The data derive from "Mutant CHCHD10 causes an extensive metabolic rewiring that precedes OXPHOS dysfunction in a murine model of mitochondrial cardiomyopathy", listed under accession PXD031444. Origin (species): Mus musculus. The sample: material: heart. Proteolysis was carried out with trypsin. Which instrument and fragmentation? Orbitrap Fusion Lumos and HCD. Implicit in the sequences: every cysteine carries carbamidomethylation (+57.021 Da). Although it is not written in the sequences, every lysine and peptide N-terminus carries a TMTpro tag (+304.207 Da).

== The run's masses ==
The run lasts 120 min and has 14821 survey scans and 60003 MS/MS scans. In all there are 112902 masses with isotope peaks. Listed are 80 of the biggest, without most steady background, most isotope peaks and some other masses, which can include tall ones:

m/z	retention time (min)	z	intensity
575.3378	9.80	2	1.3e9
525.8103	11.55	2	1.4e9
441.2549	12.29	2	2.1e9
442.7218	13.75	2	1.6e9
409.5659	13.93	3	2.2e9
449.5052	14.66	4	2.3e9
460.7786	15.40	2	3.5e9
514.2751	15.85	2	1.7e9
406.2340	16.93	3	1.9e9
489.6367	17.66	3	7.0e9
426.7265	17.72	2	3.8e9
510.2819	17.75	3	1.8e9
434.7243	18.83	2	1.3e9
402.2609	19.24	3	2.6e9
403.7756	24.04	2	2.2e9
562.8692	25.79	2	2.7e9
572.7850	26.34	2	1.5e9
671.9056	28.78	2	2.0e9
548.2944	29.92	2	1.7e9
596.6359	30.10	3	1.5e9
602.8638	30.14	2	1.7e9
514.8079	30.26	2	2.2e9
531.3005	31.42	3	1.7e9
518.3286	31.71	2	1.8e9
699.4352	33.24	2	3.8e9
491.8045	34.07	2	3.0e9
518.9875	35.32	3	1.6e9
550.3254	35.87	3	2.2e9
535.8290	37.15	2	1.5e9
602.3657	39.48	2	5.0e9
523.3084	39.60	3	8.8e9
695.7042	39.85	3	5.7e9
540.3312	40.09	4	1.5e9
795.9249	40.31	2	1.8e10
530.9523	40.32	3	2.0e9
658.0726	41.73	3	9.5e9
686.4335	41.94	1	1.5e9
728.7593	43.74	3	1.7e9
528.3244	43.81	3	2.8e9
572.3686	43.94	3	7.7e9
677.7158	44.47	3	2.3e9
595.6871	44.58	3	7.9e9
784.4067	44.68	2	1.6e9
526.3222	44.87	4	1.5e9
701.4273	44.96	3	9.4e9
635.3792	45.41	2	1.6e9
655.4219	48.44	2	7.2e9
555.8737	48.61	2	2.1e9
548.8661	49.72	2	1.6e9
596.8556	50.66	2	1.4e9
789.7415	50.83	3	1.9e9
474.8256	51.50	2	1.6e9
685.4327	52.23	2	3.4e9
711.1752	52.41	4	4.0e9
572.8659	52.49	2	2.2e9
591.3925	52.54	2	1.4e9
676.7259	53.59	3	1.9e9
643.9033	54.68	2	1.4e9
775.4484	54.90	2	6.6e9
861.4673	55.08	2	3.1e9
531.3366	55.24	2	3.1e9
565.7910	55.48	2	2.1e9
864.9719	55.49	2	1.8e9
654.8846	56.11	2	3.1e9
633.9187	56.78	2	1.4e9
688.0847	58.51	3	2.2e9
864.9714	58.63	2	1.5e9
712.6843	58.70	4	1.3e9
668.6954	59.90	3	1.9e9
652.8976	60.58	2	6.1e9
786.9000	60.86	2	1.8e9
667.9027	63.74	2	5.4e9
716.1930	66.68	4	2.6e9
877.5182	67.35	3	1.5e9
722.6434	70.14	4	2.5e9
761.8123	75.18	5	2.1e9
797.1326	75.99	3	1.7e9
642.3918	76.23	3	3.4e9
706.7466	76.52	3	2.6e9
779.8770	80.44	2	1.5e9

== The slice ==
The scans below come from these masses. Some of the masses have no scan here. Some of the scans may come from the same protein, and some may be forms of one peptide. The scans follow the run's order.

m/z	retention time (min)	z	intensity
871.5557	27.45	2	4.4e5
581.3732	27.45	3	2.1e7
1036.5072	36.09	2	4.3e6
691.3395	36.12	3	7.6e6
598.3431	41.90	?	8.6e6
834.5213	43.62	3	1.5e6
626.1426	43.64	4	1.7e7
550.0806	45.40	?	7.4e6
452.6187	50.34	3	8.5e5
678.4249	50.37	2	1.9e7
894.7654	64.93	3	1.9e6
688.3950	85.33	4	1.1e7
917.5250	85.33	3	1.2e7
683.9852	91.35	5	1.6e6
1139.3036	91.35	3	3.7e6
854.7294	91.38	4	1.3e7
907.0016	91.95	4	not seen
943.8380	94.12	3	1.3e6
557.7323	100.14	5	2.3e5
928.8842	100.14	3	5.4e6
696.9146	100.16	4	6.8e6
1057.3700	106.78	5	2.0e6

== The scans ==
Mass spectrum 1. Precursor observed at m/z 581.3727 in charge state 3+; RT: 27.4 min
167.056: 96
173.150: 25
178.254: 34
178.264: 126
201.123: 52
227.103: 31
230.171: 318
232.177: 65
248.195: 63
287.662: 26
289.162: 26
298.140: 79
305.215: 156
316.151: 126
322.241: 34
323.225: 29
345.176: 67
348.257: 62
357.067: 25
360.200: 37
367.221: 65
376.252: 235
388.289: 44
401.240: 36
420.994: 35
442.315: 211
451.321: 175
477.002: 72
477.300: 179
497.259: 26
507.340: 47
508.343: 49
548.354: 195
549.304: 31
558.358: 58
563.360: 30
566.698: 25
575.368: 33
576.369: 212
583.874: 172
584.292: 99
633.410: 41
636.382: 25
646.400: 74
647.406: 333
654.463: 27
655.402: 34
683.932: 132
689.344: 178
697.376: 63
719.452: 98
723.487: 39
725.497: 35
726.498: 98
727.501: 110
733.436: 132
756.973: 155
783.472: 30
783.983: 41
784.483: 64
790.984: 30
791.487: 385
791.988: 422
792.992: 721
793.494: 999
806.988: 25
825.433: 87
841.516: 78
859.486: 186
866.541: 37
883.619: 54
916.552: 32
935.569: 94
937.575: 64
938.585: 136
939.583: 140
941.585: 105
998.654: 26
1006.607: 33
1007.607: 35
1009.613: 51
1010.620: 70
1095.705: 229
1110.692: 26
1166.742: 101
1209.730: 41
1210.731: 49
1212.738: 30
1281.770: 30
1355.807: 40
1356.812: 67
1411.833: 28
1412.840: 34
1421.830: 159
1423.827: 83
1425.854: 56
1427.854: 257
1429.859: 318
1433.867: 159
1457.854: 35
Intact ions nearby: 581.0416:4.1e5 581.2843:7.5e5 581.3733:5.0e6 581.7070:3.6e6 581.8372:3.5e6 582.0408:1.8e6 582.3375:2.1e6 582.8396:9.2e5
Interpretation: ATVAPDKK (confidence 99%)
From: Bifunctional glutamate/proline--tRNA ligase (Eprs1, Q8CGC7)
Assignments: tag ion = 305.215, a1 = 348.257, b1 = 376.252, y2^2+ = 442.315, y1 = 451.321, b2 = 477.300, y4^2+ = 548.354, b3-H2O = 558.358, parent-H2O^3+ = 575.368, b3 = 576.369, y5^2+ = 583.874, y6^2+ = 633.410, b7^2+ = 646.400, b4 = 647.406, y7^2+ = 683.932, b6 = 859.486, y2 = 883.619, y3 = 998.654, y4 = 1095.705, y5 = 1166.742

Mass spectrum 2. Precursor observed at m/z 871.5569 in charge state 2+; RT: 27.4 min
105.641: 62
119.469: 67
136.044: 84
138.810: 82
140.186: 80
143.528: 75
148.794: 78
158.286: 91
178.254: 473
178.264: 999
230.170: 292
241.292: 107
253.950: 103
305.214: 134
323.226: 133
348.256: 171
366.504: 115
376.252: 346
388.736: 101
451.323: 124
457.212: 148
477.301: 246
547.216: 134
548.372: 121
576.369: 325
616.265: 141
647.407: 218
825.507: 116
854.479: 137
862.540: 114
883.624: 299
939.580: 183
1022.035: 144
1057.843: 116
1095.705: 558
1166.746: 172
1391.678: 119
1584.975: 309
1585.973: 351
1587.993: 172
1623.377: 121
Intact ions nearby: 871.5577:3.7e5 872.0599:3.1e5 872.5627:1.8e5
Same neutral mass as scan 1, in a different charge state and at about the same time. Recurring here: that scan's b1, b2, b3, b4, y1, y2, y4 and y5.
Interpretation: ATVAPDKK (confidence 99%)
From: Bifunctional glutamate/proline--tRNA ligase (Eprs1, Q8CGC7)
Assignments: tag ion = 305.214, a1 = 348.256, b1 = 376.252, y1 = 451.323, b2 = 477.301, a3 = 548.372, b3 = 576.369, b4 = 647.407, y2 = 883.624, y4 = 1095.705, y5 = 1166.746

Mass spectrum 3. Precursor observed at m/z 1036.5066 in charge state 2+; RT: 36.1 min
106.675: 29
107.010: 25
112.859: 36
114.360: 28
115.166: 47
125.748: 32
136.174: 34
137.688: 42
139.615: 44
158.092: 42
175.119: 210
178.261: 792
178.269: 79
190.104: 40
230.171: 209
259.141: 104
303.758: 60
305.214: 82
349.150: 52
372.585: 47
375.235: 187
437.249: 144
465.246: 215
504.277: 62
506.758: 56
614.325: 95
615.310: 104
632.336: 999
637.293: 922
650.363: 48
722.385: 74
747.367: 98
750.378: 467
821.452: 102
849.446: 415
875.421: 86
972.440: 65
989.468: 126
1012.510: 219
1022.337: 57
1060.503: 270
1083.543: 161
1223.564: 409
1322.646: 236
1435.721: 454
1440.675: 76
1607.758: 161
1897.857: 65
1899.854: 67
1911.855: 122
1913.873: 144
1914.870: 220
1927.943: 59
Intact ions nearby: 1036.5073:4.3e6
Interpretation: CGDIVYANQDQEVTR (confidence 99%)
From: CMRF35-like molecule 9 (Cd300lg, Q1ERP8)
Assignments: y1-NH3 = 158.092, y1 = 175.119, y2-NH3 = 259.141, tag ion = 305.214, YAN internal = 349.150, y3 = 375.235, a1 = 437.249, b1 = 465.246, y4 = 504.277, y5-H2O = 614.325, y5-NH3 = 615.310, y5 = 632.336, b3 = 637.293, a4 = 722.385, y6 = 747.367, b4 = 750.378, a5 = 821.452, b5 = 849.446, y7 = 875.421, y8-NH3 = 972.440, y8 = 989.468, b6 = 1012.510, y9 = 1060.503, b7 = 1083.543, y10 = 1223.564, y12 = 1435.721, b10 = 1440.675, y14 = 1607.758

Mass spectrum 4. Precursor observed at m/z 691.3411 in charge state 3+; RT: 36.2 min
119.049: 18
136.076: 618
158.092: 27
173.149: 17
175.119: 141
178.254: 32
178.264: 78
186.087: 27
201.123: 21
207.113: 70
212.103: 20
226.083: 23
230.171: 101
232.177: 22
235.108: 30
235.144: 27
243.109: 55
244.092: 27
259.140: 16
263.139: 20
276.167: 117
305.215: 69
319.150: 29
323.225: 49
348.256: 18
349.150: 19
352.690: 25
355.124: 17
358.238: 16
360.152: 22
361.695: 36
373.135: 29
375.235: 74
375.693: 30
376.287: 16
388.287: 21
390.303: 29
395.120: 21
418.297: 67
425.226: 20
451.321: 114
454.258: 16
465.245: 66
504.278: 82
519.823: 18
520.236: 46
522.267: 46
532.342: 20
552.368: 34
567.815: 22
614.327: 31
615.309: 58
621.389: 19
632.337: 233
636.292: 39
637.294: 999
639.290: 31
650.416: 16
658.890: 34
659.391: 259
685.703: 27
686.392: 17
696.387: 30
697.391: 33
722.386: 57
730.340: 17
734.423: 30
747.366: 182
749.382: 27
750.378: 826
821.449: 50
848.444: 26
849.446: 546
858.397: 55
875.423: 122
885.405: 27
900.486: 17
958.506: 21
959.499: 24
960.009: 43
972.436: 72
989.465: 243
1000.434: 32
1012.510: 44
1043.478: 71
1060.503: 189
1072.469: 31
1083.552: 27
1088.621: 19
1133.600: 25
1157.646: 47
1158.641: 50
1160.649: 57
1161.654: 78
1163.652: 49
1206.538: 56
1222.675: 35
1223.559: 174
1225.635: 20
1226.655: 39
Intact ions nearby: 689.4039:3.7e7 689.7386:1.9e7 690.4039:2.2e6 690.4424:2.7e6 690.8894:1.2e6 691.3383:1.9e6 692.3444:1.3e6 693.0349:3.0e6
Same neutral mass as scan 3, at another charge and at about the same time. Shared peaks include scan 3's y3, y4, y5, y6, y7, y8, y9 and y10.
Interpretation: CGDIVYANQDQEVTR (confidence 99%)
From: CMRF35-like molecule 9 (Cd300lg, Q1ERP8)
Assignments: immonium Y = 136.076, y1-NH3 = 158.092, y1 = 175.119, AN internal = 186.087, VT internal = 201.123, YA-CO internal = 207.113, YA internal = 235.108, VY-CO internal = 235.144, NQ internal = 243.109, QD internal = 244.092, y2-NH3 = 259.140, VY internal = 263.139, y2 = 276.167, tag ion = 305.215, YAN internal = 349.150, DQE-H2O internal = 355.124, DQE internal = 373.135, y3 = 375.235, b1 = 465.245, y4 = 504.278, b2 = 522.267, y5-H2O = 614.327, y5-NH3 = 615.309, y5 = 632.337, b3 = 637.294, a4 = 722.386, y6-NH3 = 730.340, y6 = 747.366, b4 = 750.378, a5 = 821.449, b5 = 849.446, y7-NH3 = 858.397, y7 = 875.423, y8-NH3 = 972.436, y8 = 989.465, b6 = 1012.510, y9-NH3 = 1043.478, y9 = 1060.503, b7 = 1083.552, y10-NH3 = 1206.538, y10 = 1223.559

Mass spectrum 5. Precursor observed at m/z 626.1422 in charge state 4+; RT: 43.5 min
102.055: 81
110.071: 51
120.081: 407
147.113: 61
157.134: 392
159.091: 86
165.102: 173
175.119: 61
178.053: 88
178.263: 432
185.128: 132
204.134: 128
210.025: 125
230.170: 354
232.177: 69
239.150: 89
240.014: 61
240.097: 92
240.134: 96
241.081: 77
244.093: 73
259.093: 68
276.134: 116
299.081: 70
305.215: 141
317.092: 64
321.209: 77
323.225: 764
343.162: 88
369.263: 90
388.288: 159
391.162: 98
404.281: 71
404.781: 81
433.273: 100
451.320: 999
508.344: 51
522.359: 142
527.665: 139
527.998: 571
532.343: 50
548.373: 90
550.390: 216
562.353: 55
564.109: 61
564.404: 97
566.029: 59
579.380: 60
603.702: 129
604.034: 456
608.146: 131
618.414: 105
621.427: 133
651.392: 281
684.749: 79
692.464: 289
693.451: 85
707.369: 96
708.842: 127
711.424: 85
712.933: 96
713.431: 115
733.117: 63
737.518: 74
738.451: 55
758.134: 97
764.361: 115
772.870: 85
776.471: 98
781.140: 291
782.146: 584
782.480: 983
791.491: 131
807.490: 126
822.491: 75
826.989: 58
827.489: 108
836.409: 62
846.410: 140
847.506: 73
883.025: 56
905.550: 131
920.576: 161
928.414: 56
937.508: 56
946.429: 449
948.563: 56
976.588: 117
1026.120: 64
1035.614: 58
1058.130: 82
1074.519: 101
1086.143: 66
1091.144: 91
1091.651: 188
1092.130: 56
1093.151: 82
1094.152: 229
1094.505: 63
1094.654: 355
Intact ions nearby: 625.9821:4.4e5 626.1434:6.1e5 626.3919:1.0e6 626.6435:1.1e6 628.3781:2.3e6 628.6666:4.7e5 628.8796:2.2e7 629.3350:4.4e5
Interpretation: KAPKEDIDAAVK (confidence 99%)
From: Bifunctional glutamate/proline--tRNA ligase (Eprs1, Q8CGC7)
Assignments: immonium E = 102.055, tag ion = 305.215, b1^2+ = 369.263, b2^2+ = 404.781, y1 = 451.320, b6^3+ = 527.998, y2 = 550.390, b8^3+ = 604.034, y3 = 621.427, b10^3+ = 651.392, y4 = 692.464, b1 = 737.518, b6^2+ = 791.491, y5 = 807.490, y10^2+ = 847.506, y11^2+ = 883.025, b8^2+ = 905.550, y6 = 920.576, b10^2+ = 976.588, b11^2+ = 1026.120

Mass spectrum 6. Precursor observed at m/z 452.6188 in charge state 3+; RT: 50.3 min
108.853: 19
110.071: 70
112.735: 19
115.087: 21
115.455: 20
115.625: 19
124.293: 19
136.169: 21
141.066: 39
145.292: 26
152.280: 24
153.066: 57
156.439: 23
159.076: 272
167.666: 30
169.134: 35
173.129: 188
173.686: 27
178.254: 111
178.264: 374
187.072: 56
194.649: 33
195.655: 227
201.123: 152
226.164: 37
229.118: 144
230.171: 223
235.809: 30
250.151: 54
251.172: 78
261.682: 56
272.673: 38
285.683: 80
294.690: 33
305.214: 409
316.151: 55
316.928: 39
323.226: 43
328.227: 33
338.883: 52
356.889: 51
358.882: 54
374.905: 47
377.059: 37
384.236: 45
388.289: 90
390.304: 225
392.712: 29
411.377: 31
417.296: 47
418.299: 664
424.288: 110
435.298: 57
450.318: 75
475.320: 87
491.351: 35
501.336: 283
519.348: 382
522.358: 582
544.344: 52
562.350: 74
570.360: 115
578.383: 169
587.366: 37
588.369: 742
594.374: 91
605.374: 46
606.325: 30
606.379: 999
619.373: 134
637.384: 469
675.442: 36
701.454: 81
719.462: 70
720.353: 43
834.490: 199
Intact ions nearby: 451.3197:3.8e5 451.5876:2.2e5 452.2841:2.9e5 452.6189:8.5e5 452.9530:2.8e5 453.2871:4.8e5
Interpretation: ITSLDAK (confidence 95%)
From: Bifunctional glutamate/proline--tRNA ligase (Eprs1, Q8CGC7)
Assignments: DA-CO internal = 159.076, SL-CO internal = 173.129, DA internal = 187.072, SL internal = 201.123, y1^2+ = 226.164, LD internal = 229.118, y2^2+ = 261.682, tag ion = 305.214, SLD internal = 316.151, a1 = 390.304, b1 = 418.299, a2 = 491.351, b2-H2O = 501.336, b2 = 519.348, y2 = 522.358, a3 = 578.383, b3-H2O = 588.369, b3 = 606.379, y3-H2O = 619.373, y3 = 637.384, b4-H2O = 701.454, b4 = 719.462, b5 = 834.490

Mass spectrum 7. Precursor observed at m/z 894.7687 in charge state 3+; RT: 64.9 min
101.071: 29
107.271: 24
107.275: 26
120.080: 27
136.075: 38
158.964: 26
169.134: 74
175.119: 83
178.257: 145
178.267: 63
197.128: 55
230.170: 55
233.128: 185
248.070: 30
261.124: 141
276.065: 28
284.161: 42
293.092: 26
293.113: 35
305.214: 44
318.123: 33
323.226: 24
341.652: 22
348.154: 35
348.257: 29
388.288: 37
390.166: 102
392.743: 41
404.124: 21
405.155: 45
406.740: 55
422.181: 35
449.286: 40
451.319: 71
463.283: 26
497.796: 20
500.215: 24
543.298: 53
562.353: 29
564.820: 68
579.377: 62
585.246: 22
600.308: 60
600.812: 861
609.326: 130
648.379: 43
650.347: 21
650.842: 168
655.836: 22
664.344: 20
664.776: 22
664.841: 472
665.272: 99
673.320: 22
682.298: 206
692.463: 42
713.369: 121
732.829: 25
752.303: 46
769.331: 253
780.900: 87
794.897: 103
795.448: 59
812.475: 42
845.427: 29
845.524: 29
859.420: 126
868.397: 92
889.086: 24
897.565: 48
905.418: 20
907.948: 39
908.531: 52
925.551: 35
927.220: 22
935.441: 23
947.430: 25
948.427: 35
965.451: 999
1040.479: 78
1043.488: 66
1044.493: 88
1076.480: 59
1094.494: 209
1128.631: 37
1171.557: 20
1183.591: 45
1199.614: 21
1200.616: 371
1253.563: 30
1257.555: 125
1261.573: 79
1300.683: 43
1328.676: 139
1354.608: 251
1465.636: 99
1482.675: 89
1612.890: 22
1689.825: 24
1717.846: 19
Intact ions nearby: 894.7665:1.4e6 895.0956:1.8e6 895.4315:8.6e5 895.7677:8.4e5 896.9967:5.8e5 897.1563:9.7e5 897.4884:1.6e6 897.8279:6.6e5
Interpretation: RGFFICDQPYEPVSPYSCR (confidence 99%)
From: Bifunctional glutamate/proline--tRNA ligase (Eprs1, Q8CGC7)
Assignments: immonium Q = 101.071, immonium F = 120.080, immonium Y = 136.075, PV-CO internal = 169.134, y1 = 175.119, PV internal = 197.128, PY-CO internal = 233.128, SC internal = 248.070, PY internal = 261.124, CD internal = 276.065, PVS internal = 284.161, YE internal = 293.113, tag ion = 305.214, y2-NH3 = 318.123, y5^2+ = 341.652, SPY internal = 348.154, PYE internal = 390.166, CDQ internal = 404.124, y3-NH3 = 405.155, b4^2+ = 406.740, y3 = 422.181, b5^2+ = 463.283, b6^2+ = 543.298, y4 = 585.246, b7^2+ = 600.812, b3-NH3 = 648.379, b8-H2O^2+ = 655.836, b8^2+ = 664.841, y5-NH3 = 665.272, PYEPVS internal = 673.320, y5 = 682.298, b9^2+ = 713.369, y12-H2O^2+ = 732.829, y6-NH3 = 752.303, y6 = 769.331, b10^2+ = 794.897, b4-NH3 = 795.448, b4 = 812.475, b11^2+ = 859.420, y7 = 868.397, parent-NH3^3+ = 889.086, a5 = 897.565, b12^2+ = 907.948, b5-NH3 = 908.531, b5 = 925.551, y8-NH3 = 948.427, y8 = 965.451, y9-H2O = 1076.480, y9 = 1094.494, b7-NH3 = 1183.591, b7 = 1200.616, y10 = 1257.555, a8 = 1300.683, b8 = 1328.676, y11 = 1354.608, y12-NH3 = 1465.636, y12 = 1482.675, b11 = 1717.846

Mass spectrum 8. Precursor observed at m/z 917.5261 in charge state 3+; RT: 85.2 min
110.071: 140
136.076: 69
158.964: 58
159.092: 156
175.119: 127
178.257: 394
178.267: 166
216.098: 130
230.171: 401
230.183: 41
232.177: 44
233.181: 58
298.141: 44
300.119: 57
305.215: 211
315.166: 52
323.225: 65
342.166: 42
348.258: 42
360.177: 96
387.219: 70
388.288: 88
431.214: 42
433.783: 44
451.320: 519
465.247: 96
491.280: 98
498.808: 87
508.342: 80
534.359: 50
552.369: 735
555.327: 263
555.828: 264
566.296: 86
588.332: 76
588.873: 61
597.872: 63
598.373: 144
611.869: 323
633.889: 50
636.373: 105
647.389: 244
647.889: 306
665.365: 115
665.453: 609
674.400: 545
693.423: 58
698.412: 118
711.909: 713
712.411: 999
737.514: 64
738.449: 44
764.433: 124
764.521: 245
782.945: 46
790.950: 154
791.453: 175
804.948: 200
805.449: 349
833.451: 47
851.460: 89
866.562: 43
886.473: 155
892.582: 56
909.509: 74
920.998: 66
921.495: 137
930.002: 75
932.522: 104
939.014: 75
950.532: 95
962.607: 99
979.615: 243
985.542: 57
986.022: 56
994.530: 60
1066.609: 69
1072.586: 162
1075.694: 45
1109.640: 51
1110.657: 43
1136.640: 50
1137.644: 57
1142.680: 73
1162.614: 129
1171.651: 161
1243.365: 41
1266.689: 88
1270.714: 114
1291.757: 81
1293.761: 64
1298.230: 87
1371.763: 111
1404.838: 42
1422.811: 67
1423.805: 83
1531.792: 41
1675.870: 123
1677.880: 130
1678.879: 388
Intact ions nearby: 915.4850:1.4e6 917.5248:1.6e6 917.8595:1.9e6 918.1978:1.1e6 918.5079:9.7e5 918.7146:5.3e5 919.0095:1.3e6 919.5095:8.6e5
Interpretation: KEENLAEWYSQVITK (confidence 99%)
From: Bifunctional glutamate/proline--tRNA ligase (Eprs1, Q8CGC7)
Assignments: immonium Y = 136.076, immonium W = 159.092, tag ion = 305.215, SQV internal = 315.166, b2^2+ = 433.783, y1 = 451.320, y2-H2O = 534.359, y2 = 552.369, b4^2+ = 555.327, b4^2+ isotope = 555.828, b5^2+ = 611.869, b6^2+ = 647.389, b6^2+ isotope = 647.889, y3 = 665.453, b7^2+ = 711.909, b7^2+ isotope = 712.411, b1 = 737.514, y4 = 764.521, b8^2+ = 804.948, b8^2+ isotope = 805.449, b2 = 866.562, b9^2+ = 886.473, y5 = 892.582, b10-H2O^2+ = 920.998, b10-H2O^2+ isotope = 921.495, b10^2+ = 930.002, y6 = 979.615, b4 = 1109.640, y7 = 1142.680, b6 = 1293.761, b7 = 1422.811, b7 isotope = 1423.805
Probably co-isolated: CTVVSVPDSLLWR [z=2] - y1 = 175.119, b2 = 566.296, b3 = 665.365, y5 = 674.400, b4 = 764.433, b5 = 851.460, b6 = 950.532, y8 = 985.542, y9 = 1072.586, b8 = 1162.614, y10 = 1171.651, y11 = 1270.714, y12 = 1371.763

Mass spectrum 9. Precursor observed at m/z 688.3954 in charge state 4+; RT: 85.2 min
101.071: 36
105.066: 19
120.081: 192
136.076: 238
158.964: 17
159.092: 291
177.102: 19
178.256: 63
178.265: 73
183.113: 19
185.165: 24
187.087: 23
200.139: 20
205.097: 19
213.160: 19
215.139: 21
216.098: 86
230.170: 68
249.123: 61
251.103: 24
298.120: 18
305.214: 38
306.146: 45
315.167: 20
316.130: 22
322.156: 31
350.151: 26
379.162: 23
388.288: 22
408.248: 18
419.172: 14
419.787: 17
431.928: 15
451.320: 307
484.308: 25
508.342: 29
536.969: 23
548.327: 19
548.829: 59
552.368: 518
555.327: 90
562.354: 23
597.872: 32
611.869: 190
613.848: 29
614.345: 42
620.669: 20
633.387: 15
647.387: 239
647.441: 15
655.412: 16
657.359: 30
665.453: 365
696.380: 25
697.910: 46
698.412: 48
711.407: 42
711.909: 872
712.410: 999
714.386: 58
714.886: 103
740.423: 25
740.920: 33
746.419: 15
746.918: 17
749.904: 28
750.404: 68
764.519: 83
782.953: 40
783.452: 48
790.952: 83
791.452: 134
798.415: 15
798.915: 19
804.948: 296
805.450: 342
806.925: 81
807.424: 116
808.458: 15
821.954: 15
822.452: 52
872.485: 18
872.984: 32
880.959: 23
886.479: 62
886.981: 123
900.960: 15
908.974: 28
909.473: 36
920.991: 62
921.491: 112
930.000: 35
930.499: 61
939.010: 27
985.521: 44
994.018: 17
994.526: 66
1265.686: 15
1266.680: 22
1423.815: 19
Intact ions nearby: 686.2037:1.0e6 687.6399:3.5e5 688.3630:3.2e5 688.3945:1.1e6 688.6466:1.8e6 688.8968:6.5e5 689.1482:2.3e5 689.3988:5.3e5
The same neutral mass as scan 8, at another charge and at about the same time. Recurring here: scan 8's b7^2+, b8^2+, b9^2+, b10^2+, y1, y2, y3 and y4.
Interpretation: KEENLAEWYSQVITK (confidence 99%)
From: Bifunctional glutamate/proline--tRNA ligase (Eprs1, Q8CGC7)
Assignments: immonium Q = 101.071, immonium Y = 136.076, immonium W = 159.092, VI-CO internal = 185.165, VI internal = 213.160, IT internal = 215.139, SQ internal = 216.098, YS internal = 251.103, EW-H2O internal = 298.120, tag ion = 305.214, SQV internal = 315.167, EW internal = 316.130, WY-CO internal = 322.156, WY internal = 350.151, YSQ internal = 379.162, y1 = 451.320, y2 = 552.368, b4^2+ = 555.327, b5^2+ = 611.869, b6^2+ = 647.387, y3-H2O = 647.441, y3 = 665.453, b7^2+ = 711.909, b7^2+ isotope = 712.410, y4 = 764.519, b8^2+ = 804.948, b8^2+ isotope = 805.450, b9^2+ = 886.479, b9^2+ isotope = 886.981, b10-H2O^2+ = 920.991, b10-NH3^2+ = 921.491, b10^2+ = 930.000, b10^2+ isotope = 930.499, b11-NH3^2+ = 985.521, b11^2+ = 994.018

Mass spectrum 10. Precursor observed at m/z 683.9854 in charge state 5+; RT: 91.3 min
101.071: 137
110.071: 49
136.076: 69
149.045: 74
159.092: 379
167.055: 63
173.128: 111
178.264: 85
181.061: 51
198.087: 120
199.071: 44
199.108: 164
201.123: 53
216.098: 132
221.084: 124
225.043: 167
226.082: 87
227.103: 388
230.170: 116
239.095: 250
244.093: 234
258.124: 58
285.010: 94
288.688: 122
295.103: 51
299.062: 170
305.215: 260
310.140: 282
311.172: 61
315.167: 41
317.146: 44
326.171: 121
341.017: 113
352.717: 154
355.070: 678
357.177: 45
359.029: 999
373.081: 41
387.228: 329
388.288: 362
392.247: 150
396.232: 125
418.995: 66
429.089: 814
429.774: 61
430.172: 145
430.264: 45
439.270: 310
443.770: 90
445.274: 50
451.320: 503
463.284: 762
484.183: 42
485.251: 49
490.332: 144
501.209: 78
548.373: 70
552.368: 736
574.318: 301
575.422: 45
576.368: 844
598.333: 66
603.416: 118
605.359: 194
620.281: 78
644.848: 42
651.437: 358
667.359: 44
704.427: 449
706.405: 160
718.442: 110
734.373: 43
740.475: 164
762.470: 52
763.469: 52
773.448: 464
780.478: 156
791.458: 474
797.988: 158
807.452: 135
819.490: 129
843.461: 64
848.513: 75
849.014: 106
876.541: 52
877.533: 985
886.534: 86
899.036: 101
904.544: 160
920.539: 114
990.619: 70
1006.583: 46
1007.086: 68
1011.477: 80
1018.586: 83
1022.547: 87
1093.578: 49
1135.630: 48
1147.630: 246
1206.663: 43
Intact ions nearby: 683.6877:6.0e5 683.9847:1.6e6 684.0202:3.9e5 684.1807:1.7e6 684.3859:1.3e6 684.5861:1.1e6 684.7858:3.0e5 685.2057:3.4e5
Interpretation: SALQSINEWASQTTDGKLPEVTK (confidence 99%)
From: Serpin H1 (Serpinh1, P19324)
Assignments: immonium Q = 101.071, immonium W = 159.092, SI-CO internal = 173.128, QS-H2O internal = 198.087, PE-CO internal = 199.108, SI internal = 201.123, QS internal = 216.098, NE-H2O internal = 226.082, PE internal = 227.103, NE internal = 244.093, WA internal = 258.124, tag ion = 305.215, SIN internal = 315.167, SQT internal = 317.146, PEV internal = 326.171, INE internal = 357.177, b1 = 392.247, NEW internal = 430.172, y5-H2O^2+ = 430.264, y5^2+ = 439.270, b2-H2O = 445.274, y1 = 451.320, b2 = 463.284, GK internal = 490.332, NEWA internal = 501.209, a3 = 548.373, y2 = 552.368, b3 = 576.368, GKL internal = 603.416, DGK internal = 605.359, y3 = 651.437, b4 = 704.427, TDGK internal = 706.405, DGKL internal = 718.442, y8^2+ = 740.475, y4-H2O = 762.470, a5 = 763.469, b5-H2O = 773.448, y4 = 780.478, b5 = 791.458, y9^2+ = 797.988, y10^2+ = 848.513, y10^2+ isotope = 849.014, y5 = 877.533, b6-H2O = 886.534, y11^2+ = 899.036, b6 = 904.544, y6 = 990.619, y13^2+ = 1006.583, y13^2+ isotope = 1007.086, b7 = 1018.586, b8 = 1147.630

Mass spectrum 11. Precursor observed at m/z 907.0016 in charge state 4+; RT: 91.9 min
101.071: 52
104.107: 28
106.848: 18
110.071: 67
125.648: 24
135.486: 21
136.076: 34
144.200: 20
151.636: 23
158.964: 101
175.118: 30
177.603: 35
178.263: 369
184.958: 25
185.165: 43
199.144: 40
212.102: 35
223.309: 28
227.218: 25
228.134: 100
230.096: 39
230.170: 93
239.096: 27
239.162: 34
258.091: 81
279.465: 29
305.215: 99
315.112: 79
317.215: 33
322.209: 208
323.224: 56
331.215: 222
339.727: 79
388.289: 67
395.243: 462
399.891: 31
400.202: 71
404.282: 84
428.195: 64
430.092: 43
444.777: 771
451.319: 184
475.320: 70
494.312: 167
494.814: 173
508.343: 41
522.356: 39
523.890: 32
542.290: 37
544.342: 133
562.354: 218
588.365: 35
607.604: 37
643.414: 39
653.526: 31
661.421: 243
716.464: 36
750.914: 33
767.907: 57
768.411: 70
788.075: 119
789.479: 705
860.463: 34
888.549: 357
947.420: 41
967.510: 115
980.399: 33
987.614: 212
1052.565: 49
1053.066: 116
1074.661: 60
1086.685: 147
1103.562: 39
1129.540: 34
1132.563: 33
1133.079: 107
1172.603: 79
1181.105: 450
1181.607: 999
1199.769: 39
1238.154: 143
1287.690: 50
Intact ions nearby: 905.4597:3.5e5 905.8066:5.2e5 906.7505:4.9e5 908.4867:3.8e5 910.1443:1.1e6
Interpretation: VASVQVVVIPCGITNALSEEDREALM(+15.99)AK with an M+1 precursor (confidence 85%)
From: Bifunctional glutamate/proline--tRNA ligase (Eprs1, Q8CGC7)
Assignments: immonium Q = 101.071, tag ion = 305.215, PCG internal = 315.112, b1 = 404.282, IPCG internal = 428.195, y1 = 451.319, b2 = 475.320, y2 = 522.356, b3-H2O = 544.342, b3 = 562.354, b4-H2O = 643.414, b4 = 661.421, b5 = 789.479, b6 = 888.549, b7 = 987.614, y7-CH4SO = 1074.661, b8 = 1086.685, b9 = 1199.769

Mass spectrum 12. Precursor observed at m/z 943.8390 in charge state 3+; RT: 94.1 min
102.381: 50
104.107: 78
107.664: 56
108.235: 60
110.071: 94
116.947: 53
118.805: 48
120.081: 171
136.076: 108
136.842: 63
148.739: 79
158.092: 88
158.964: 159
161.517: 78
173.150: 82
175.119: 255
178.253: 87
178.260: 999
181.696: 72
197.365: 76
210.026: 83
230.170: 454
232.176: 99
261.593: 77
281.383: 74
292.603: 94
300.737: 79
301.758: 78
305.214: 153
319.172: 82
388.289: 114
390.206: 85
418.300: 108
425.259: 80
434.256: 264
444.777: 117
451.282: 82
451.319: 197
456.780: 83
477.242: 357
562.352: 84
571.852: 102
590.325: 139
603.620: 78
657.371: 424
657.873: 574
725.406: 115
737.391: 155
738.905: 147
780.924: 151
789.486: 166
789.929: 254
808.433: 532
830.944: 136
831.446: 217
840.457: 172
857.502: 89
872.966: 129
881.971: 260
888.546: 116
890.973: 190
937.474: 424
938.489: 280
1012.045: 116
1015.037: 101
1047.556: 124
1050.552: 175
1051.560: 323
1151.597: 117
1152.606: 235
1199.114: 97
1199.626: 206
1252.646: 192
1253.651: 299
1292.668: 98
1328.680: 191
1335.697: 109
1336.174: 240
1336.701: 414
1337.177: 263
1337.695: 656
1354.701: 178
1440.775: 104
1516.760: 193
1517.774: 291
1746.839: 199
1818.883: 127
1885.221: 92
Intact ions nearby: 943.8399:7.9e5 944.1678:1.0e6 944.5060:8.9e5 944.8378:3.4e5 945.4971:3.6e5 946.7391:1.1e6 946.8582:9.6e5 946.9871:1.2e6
Interpretation: EKFAGGDYTTTIEAFISASGR (confidence 99%)
From: Bifunctional glutamate/proline--tRNA ligase (Eprs1, Q8CGC7)
Assignments: immonium F = 120.081, immonium Y = 136.076, y1-NH3 = 158.092, y1 = 175.119, tag ion = 305.214, y3 = 319.172, y4 = 390.206, b1 = 434.256, y5 = 477.242, y6 = 590.325, b7^2+ = 657.371, b7^2+ isotope = 657.873, y7 = 737.391, b8^2+ = 738.905, b9-NH3^2+ = 780.924, y8 = 808.433, b10-H2O^2+ = 830.944, b10-NH3^2+ = 831.446, b11-NH3^2+ = 881.971, y9 = 937.474, b12-NH3^2+ = 938.489, y10 = 1050.552, y11 = 1151.597, y12 = 1252.646, y13-H2O = 1335.697, y14 = 1516.760, y14 isotope = 1517.774

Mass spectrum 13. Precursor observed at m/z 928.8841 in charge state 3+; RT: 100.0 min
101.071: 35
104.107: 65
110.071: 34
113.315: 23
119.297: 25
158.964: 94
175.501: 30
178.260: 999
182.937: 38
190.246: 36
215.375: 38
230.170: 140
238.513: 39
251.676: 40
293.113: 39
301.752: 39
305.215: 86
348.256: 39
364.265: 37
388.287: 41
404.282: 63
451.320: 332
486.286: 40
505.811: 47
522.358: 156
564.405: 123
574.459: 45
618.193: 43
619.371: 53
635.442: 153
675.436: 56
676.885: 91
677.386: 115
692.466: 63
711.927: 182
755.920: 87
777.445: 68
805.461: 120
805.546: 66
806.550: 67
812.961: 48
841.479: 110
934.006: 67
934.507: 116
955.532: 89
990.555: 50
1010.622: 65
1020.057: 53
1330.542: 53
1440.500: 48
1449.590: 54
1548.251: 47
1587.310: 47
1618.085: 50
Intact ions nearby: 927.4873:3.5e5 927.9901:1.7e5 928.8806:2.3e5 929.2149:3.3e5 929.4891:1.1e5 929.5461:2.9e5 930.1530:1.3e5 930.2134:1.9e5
Interpretation: ASKDQVDSAVQELLQLK (confidence 99%)
From: Bifunctional glutamate/proline--tRNA ligase (Eprs1, Q8CGC7)
Assignments: immonium Q = 101.071, tag ion = 305.215, a1 = 348.256, y1 = 451.320, b4^2+ = 505.811, y2 = 564.405, b6^2+ = 619.371, y3-NH3 = 675.436, b7^2+ = 676.885, b7^2+ isotope = 677.386, y3 = 692.466, b9^2+ = 755.920, b10^2+ = 805.461, y4 = 805.546, y4 isotope = 806.550, b12^2+ = 934.006, b12^2+ isotope = 934.507, b13^2+ = 990.555, b4 = 1010.622

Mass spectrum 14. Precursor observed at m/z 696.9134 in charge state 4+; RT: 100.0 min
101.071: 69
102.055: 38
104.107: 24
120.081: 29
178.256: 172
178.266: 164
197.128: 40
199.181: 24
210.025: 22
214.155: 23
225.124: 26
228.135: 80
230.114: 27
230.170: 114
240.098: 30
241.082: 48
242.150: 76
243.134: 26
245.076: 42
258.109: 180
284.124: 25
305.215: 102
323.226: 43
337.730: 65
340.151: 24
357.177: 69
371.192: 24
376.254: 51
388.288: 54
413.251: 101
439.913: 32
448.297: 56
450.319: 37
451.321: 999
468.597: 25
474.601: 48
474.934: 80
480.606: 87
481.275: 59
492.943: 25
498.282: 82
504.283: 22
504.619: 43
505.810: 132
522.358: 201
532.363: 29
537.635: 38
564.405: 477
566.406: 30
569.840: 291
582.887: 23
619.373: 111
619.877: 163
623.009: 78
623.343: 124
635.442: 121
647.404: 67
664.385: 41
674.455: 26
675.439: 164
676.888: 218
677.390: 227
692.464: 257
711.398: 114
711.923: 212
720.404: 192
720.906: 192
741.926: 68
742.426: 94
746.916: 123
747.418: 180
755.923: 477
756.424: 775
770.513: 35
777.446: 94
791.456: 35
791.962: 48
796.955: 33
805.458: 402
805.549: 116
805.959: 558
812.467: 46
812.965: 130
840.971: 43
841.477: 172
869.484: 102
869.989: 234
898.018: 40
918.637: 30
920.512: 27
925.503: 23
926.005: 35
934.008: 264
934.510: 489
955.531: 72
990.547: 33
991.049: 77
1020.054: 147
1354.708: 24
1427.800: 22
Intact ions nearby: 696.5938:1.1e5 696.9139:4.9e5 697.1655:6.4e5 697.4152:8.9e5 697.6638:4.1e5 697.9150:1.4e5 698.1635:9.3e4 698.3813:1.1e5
The same neutral mass as scan 13, in a different charge state and at about the same time. Shared peaks include scan 13's b9^2+, b10^2+, b12^2+, b13^2+, y1, y2, y3 and y4.
Interpretation: ASKDQVDSAVQELLQLK (confidence 99%)
From: Bifunctional glutamate/proline--tRNA ligase (Eprs1, Q8CGC7)
Assignments: immonium Q = 101.071, immonium E = 102.055, LQ-CO internal = 214.155, EL-H2O internal = 225.124, QV internal = 228.135, QE-CO internal = 230.114, QE-H2O internal = 240.098, LQ internal = 242.150, EL internal = 243.134, QE internal = 258.109, tag ion = 305.215, VQE internal = 357.177, QEL internal = 371.192, b1 = 376.254, b3^2+ = 448.297, y1 = 451.321, b4^2+ = 505.810, y2 = 564.405, b5^2+ = 569.840, b6^2+ = 619.373, b6^2+ isotope = 619.877, y3-H2O = 674.455, y3-NH3 = 675.439, b7^2+ = 676.888, b7^2+ isotope = 677.390, y3 = 692.464, b8-H2O^2+ = 711.398, b8^2+ = 720.404, b8^2+ isotope = 720.906, b9-H2O^2+ = 746.916, b9-H2O^2+ isotope = 747.418, b9^2+ = 755.923, b9^2+ isotope = 756.424, b10^2+ = 805.458, y4 = 805.549, b10^2+ isotope = 805.959, b11^2+ = 869.484, y5 = 918.637, b12-NH3^2+ = 925.503, b12-NH3^2+ isotope = 926.005, b12^2+ = 934.008, b12^2+ isotope = 934.510, b13^2+ = 990.547, b13^2+ isotope = 991.049

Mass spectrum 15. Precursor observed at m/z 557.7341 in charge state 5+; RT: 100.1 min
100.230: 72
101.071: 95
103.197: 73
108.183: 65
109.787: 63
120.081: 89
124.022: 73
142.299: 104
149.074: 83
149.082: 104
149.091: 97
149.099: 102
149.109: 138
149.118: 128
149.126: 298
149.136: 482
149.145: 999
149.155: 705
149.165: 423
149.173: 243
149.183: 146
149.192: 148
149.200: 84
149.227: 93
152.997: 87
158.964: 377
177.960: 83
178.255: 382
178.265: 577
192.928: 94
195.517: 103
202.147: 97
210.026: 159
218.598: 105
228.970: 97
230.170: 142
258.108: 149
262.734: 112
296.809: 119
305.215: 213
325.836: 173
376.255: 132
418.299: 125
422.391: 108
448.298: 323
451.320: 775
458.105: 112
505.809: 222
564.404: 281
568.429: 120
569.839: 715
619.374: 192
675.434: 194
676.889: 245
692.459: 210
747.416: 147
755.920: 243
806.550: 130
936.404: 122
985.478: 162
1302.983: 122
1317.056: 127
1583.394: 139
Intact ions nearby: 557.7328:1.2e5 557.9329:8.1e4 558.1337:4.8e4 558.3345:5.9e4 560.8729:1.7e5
The same neutral mass as scan 13, in a different charge state and at about the same time. The peaks in common include scan 13's b4^2+, b6^2+, b7^2+, b9^2+, y1, y2 and y3.
Interpretation: ASKDQVDSAVQELLQLK (confidence 99%)
From: Bifunctional glutamate/proline--tRNA ligase (Eprs1, Q8CGC7)
Assignments: immonium Q = 101.071, tag ion = 305.215, b1 = 376.255, b3^2+ = 448.298, y1 = 451.320, b4^2+ = 505.809, y2 = 564.404, b5^2+ = 569.839, b6^2+ = 619.374, y3-NH3 = 675.434, b7^2+ = 676.889, y3 = 692.459, b9-NH3^2+ = 747.416, b9^2+ = 755.920

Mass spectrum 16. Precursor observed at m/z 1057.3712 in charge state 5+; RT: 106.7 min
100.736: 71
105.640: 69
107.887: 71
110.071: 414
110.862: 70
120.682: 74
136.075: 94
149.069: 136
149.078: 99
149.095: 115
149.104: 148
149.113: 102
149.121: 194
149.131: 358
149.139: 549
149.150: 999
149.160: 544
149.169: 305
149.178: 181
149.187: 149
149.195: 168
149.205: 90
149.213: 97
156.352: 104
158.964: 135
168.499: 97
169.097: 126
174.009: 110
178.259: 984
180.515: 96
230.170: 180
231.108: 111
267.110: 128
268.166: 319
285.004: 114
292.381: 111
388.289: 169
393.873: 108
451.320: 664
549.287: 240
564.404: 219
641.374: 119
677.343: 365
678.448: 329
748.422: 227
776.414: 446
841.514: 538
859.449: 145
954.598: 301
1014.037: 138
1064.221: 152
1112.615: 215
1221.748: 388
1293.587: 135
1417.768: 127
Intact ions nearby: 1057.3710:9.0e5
Interpretation: no confident match

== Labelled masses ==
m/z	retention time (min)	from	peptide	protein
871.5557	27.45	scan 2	ATVAPDKK	Eprs1
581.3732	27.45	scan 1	ATVAPDKK	Eprs1
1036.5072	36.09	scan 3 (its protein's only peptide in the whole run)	CGDIVYANQDQEVTR	Cd300lg (rests on one peptide)
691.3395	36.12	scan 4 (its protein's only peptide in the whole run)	CGDIVYANQDQEVTR	Cd300lg (rests on one peptide)
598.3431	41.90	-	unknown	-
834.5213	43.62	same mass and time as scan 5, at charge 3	KAPKEDIDAAVK	Eprs1
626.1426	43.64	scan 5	KAPKEDIDAAVK	Eprs1
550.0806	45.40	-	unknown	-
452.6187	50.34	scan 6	ITSLDAK	Eprs1
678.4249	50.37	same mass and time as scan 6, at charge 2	ITSLDAK	Eprs1
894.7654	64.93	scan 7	RGFFICDQPYEPVSPYSCR	Eprs1
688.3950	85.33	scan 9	KEENLAEWYSQVITK	Eprs1
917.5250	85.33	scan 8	KEENLAEWYSQVITK	Eprs1
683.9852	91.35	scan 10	SALQSINEWASQTTDGKLPEVTK	Serpinh1
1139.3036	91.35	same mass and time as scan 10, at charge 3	SALQSINEWASQTTDGKLPEVTK	Serpinh1
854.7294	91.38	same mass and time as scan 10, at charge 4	SALQSINEWASQTTDGKLPEVTK	Serpinh1
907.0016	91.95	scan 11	VASVQVVVIPCGITNALSEEDREALM(+15.99)AK with an M+1 precursor	Eprs1
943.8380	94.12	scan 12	EKFAGGDYTTTIEAFISASGR	Eprs1
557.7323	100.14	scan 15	ASKDQVDSAVQELLQLK	Eprs1
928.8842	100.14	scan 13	ASKDQVDSAVQELLQLK	Eprs1
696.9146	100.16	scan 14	ASKDQVDSAVQELLQLK	Eprs1
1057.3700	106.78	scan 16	unknown	-

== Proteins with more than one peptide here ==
- Scans 1, 2, 5, 6, 7, 8, 9, 11, 12, 13, 14 and 15: 8 peptides of Bifunctional glutamate/proline--tRNA ligase (Eprs1, Q8CGC7). These scans cover residues 174-181, 587-593, 675-693, 771-782, 923-939, 1020-1034, 1214-1234 and 1299-1326 of its 1512 residues.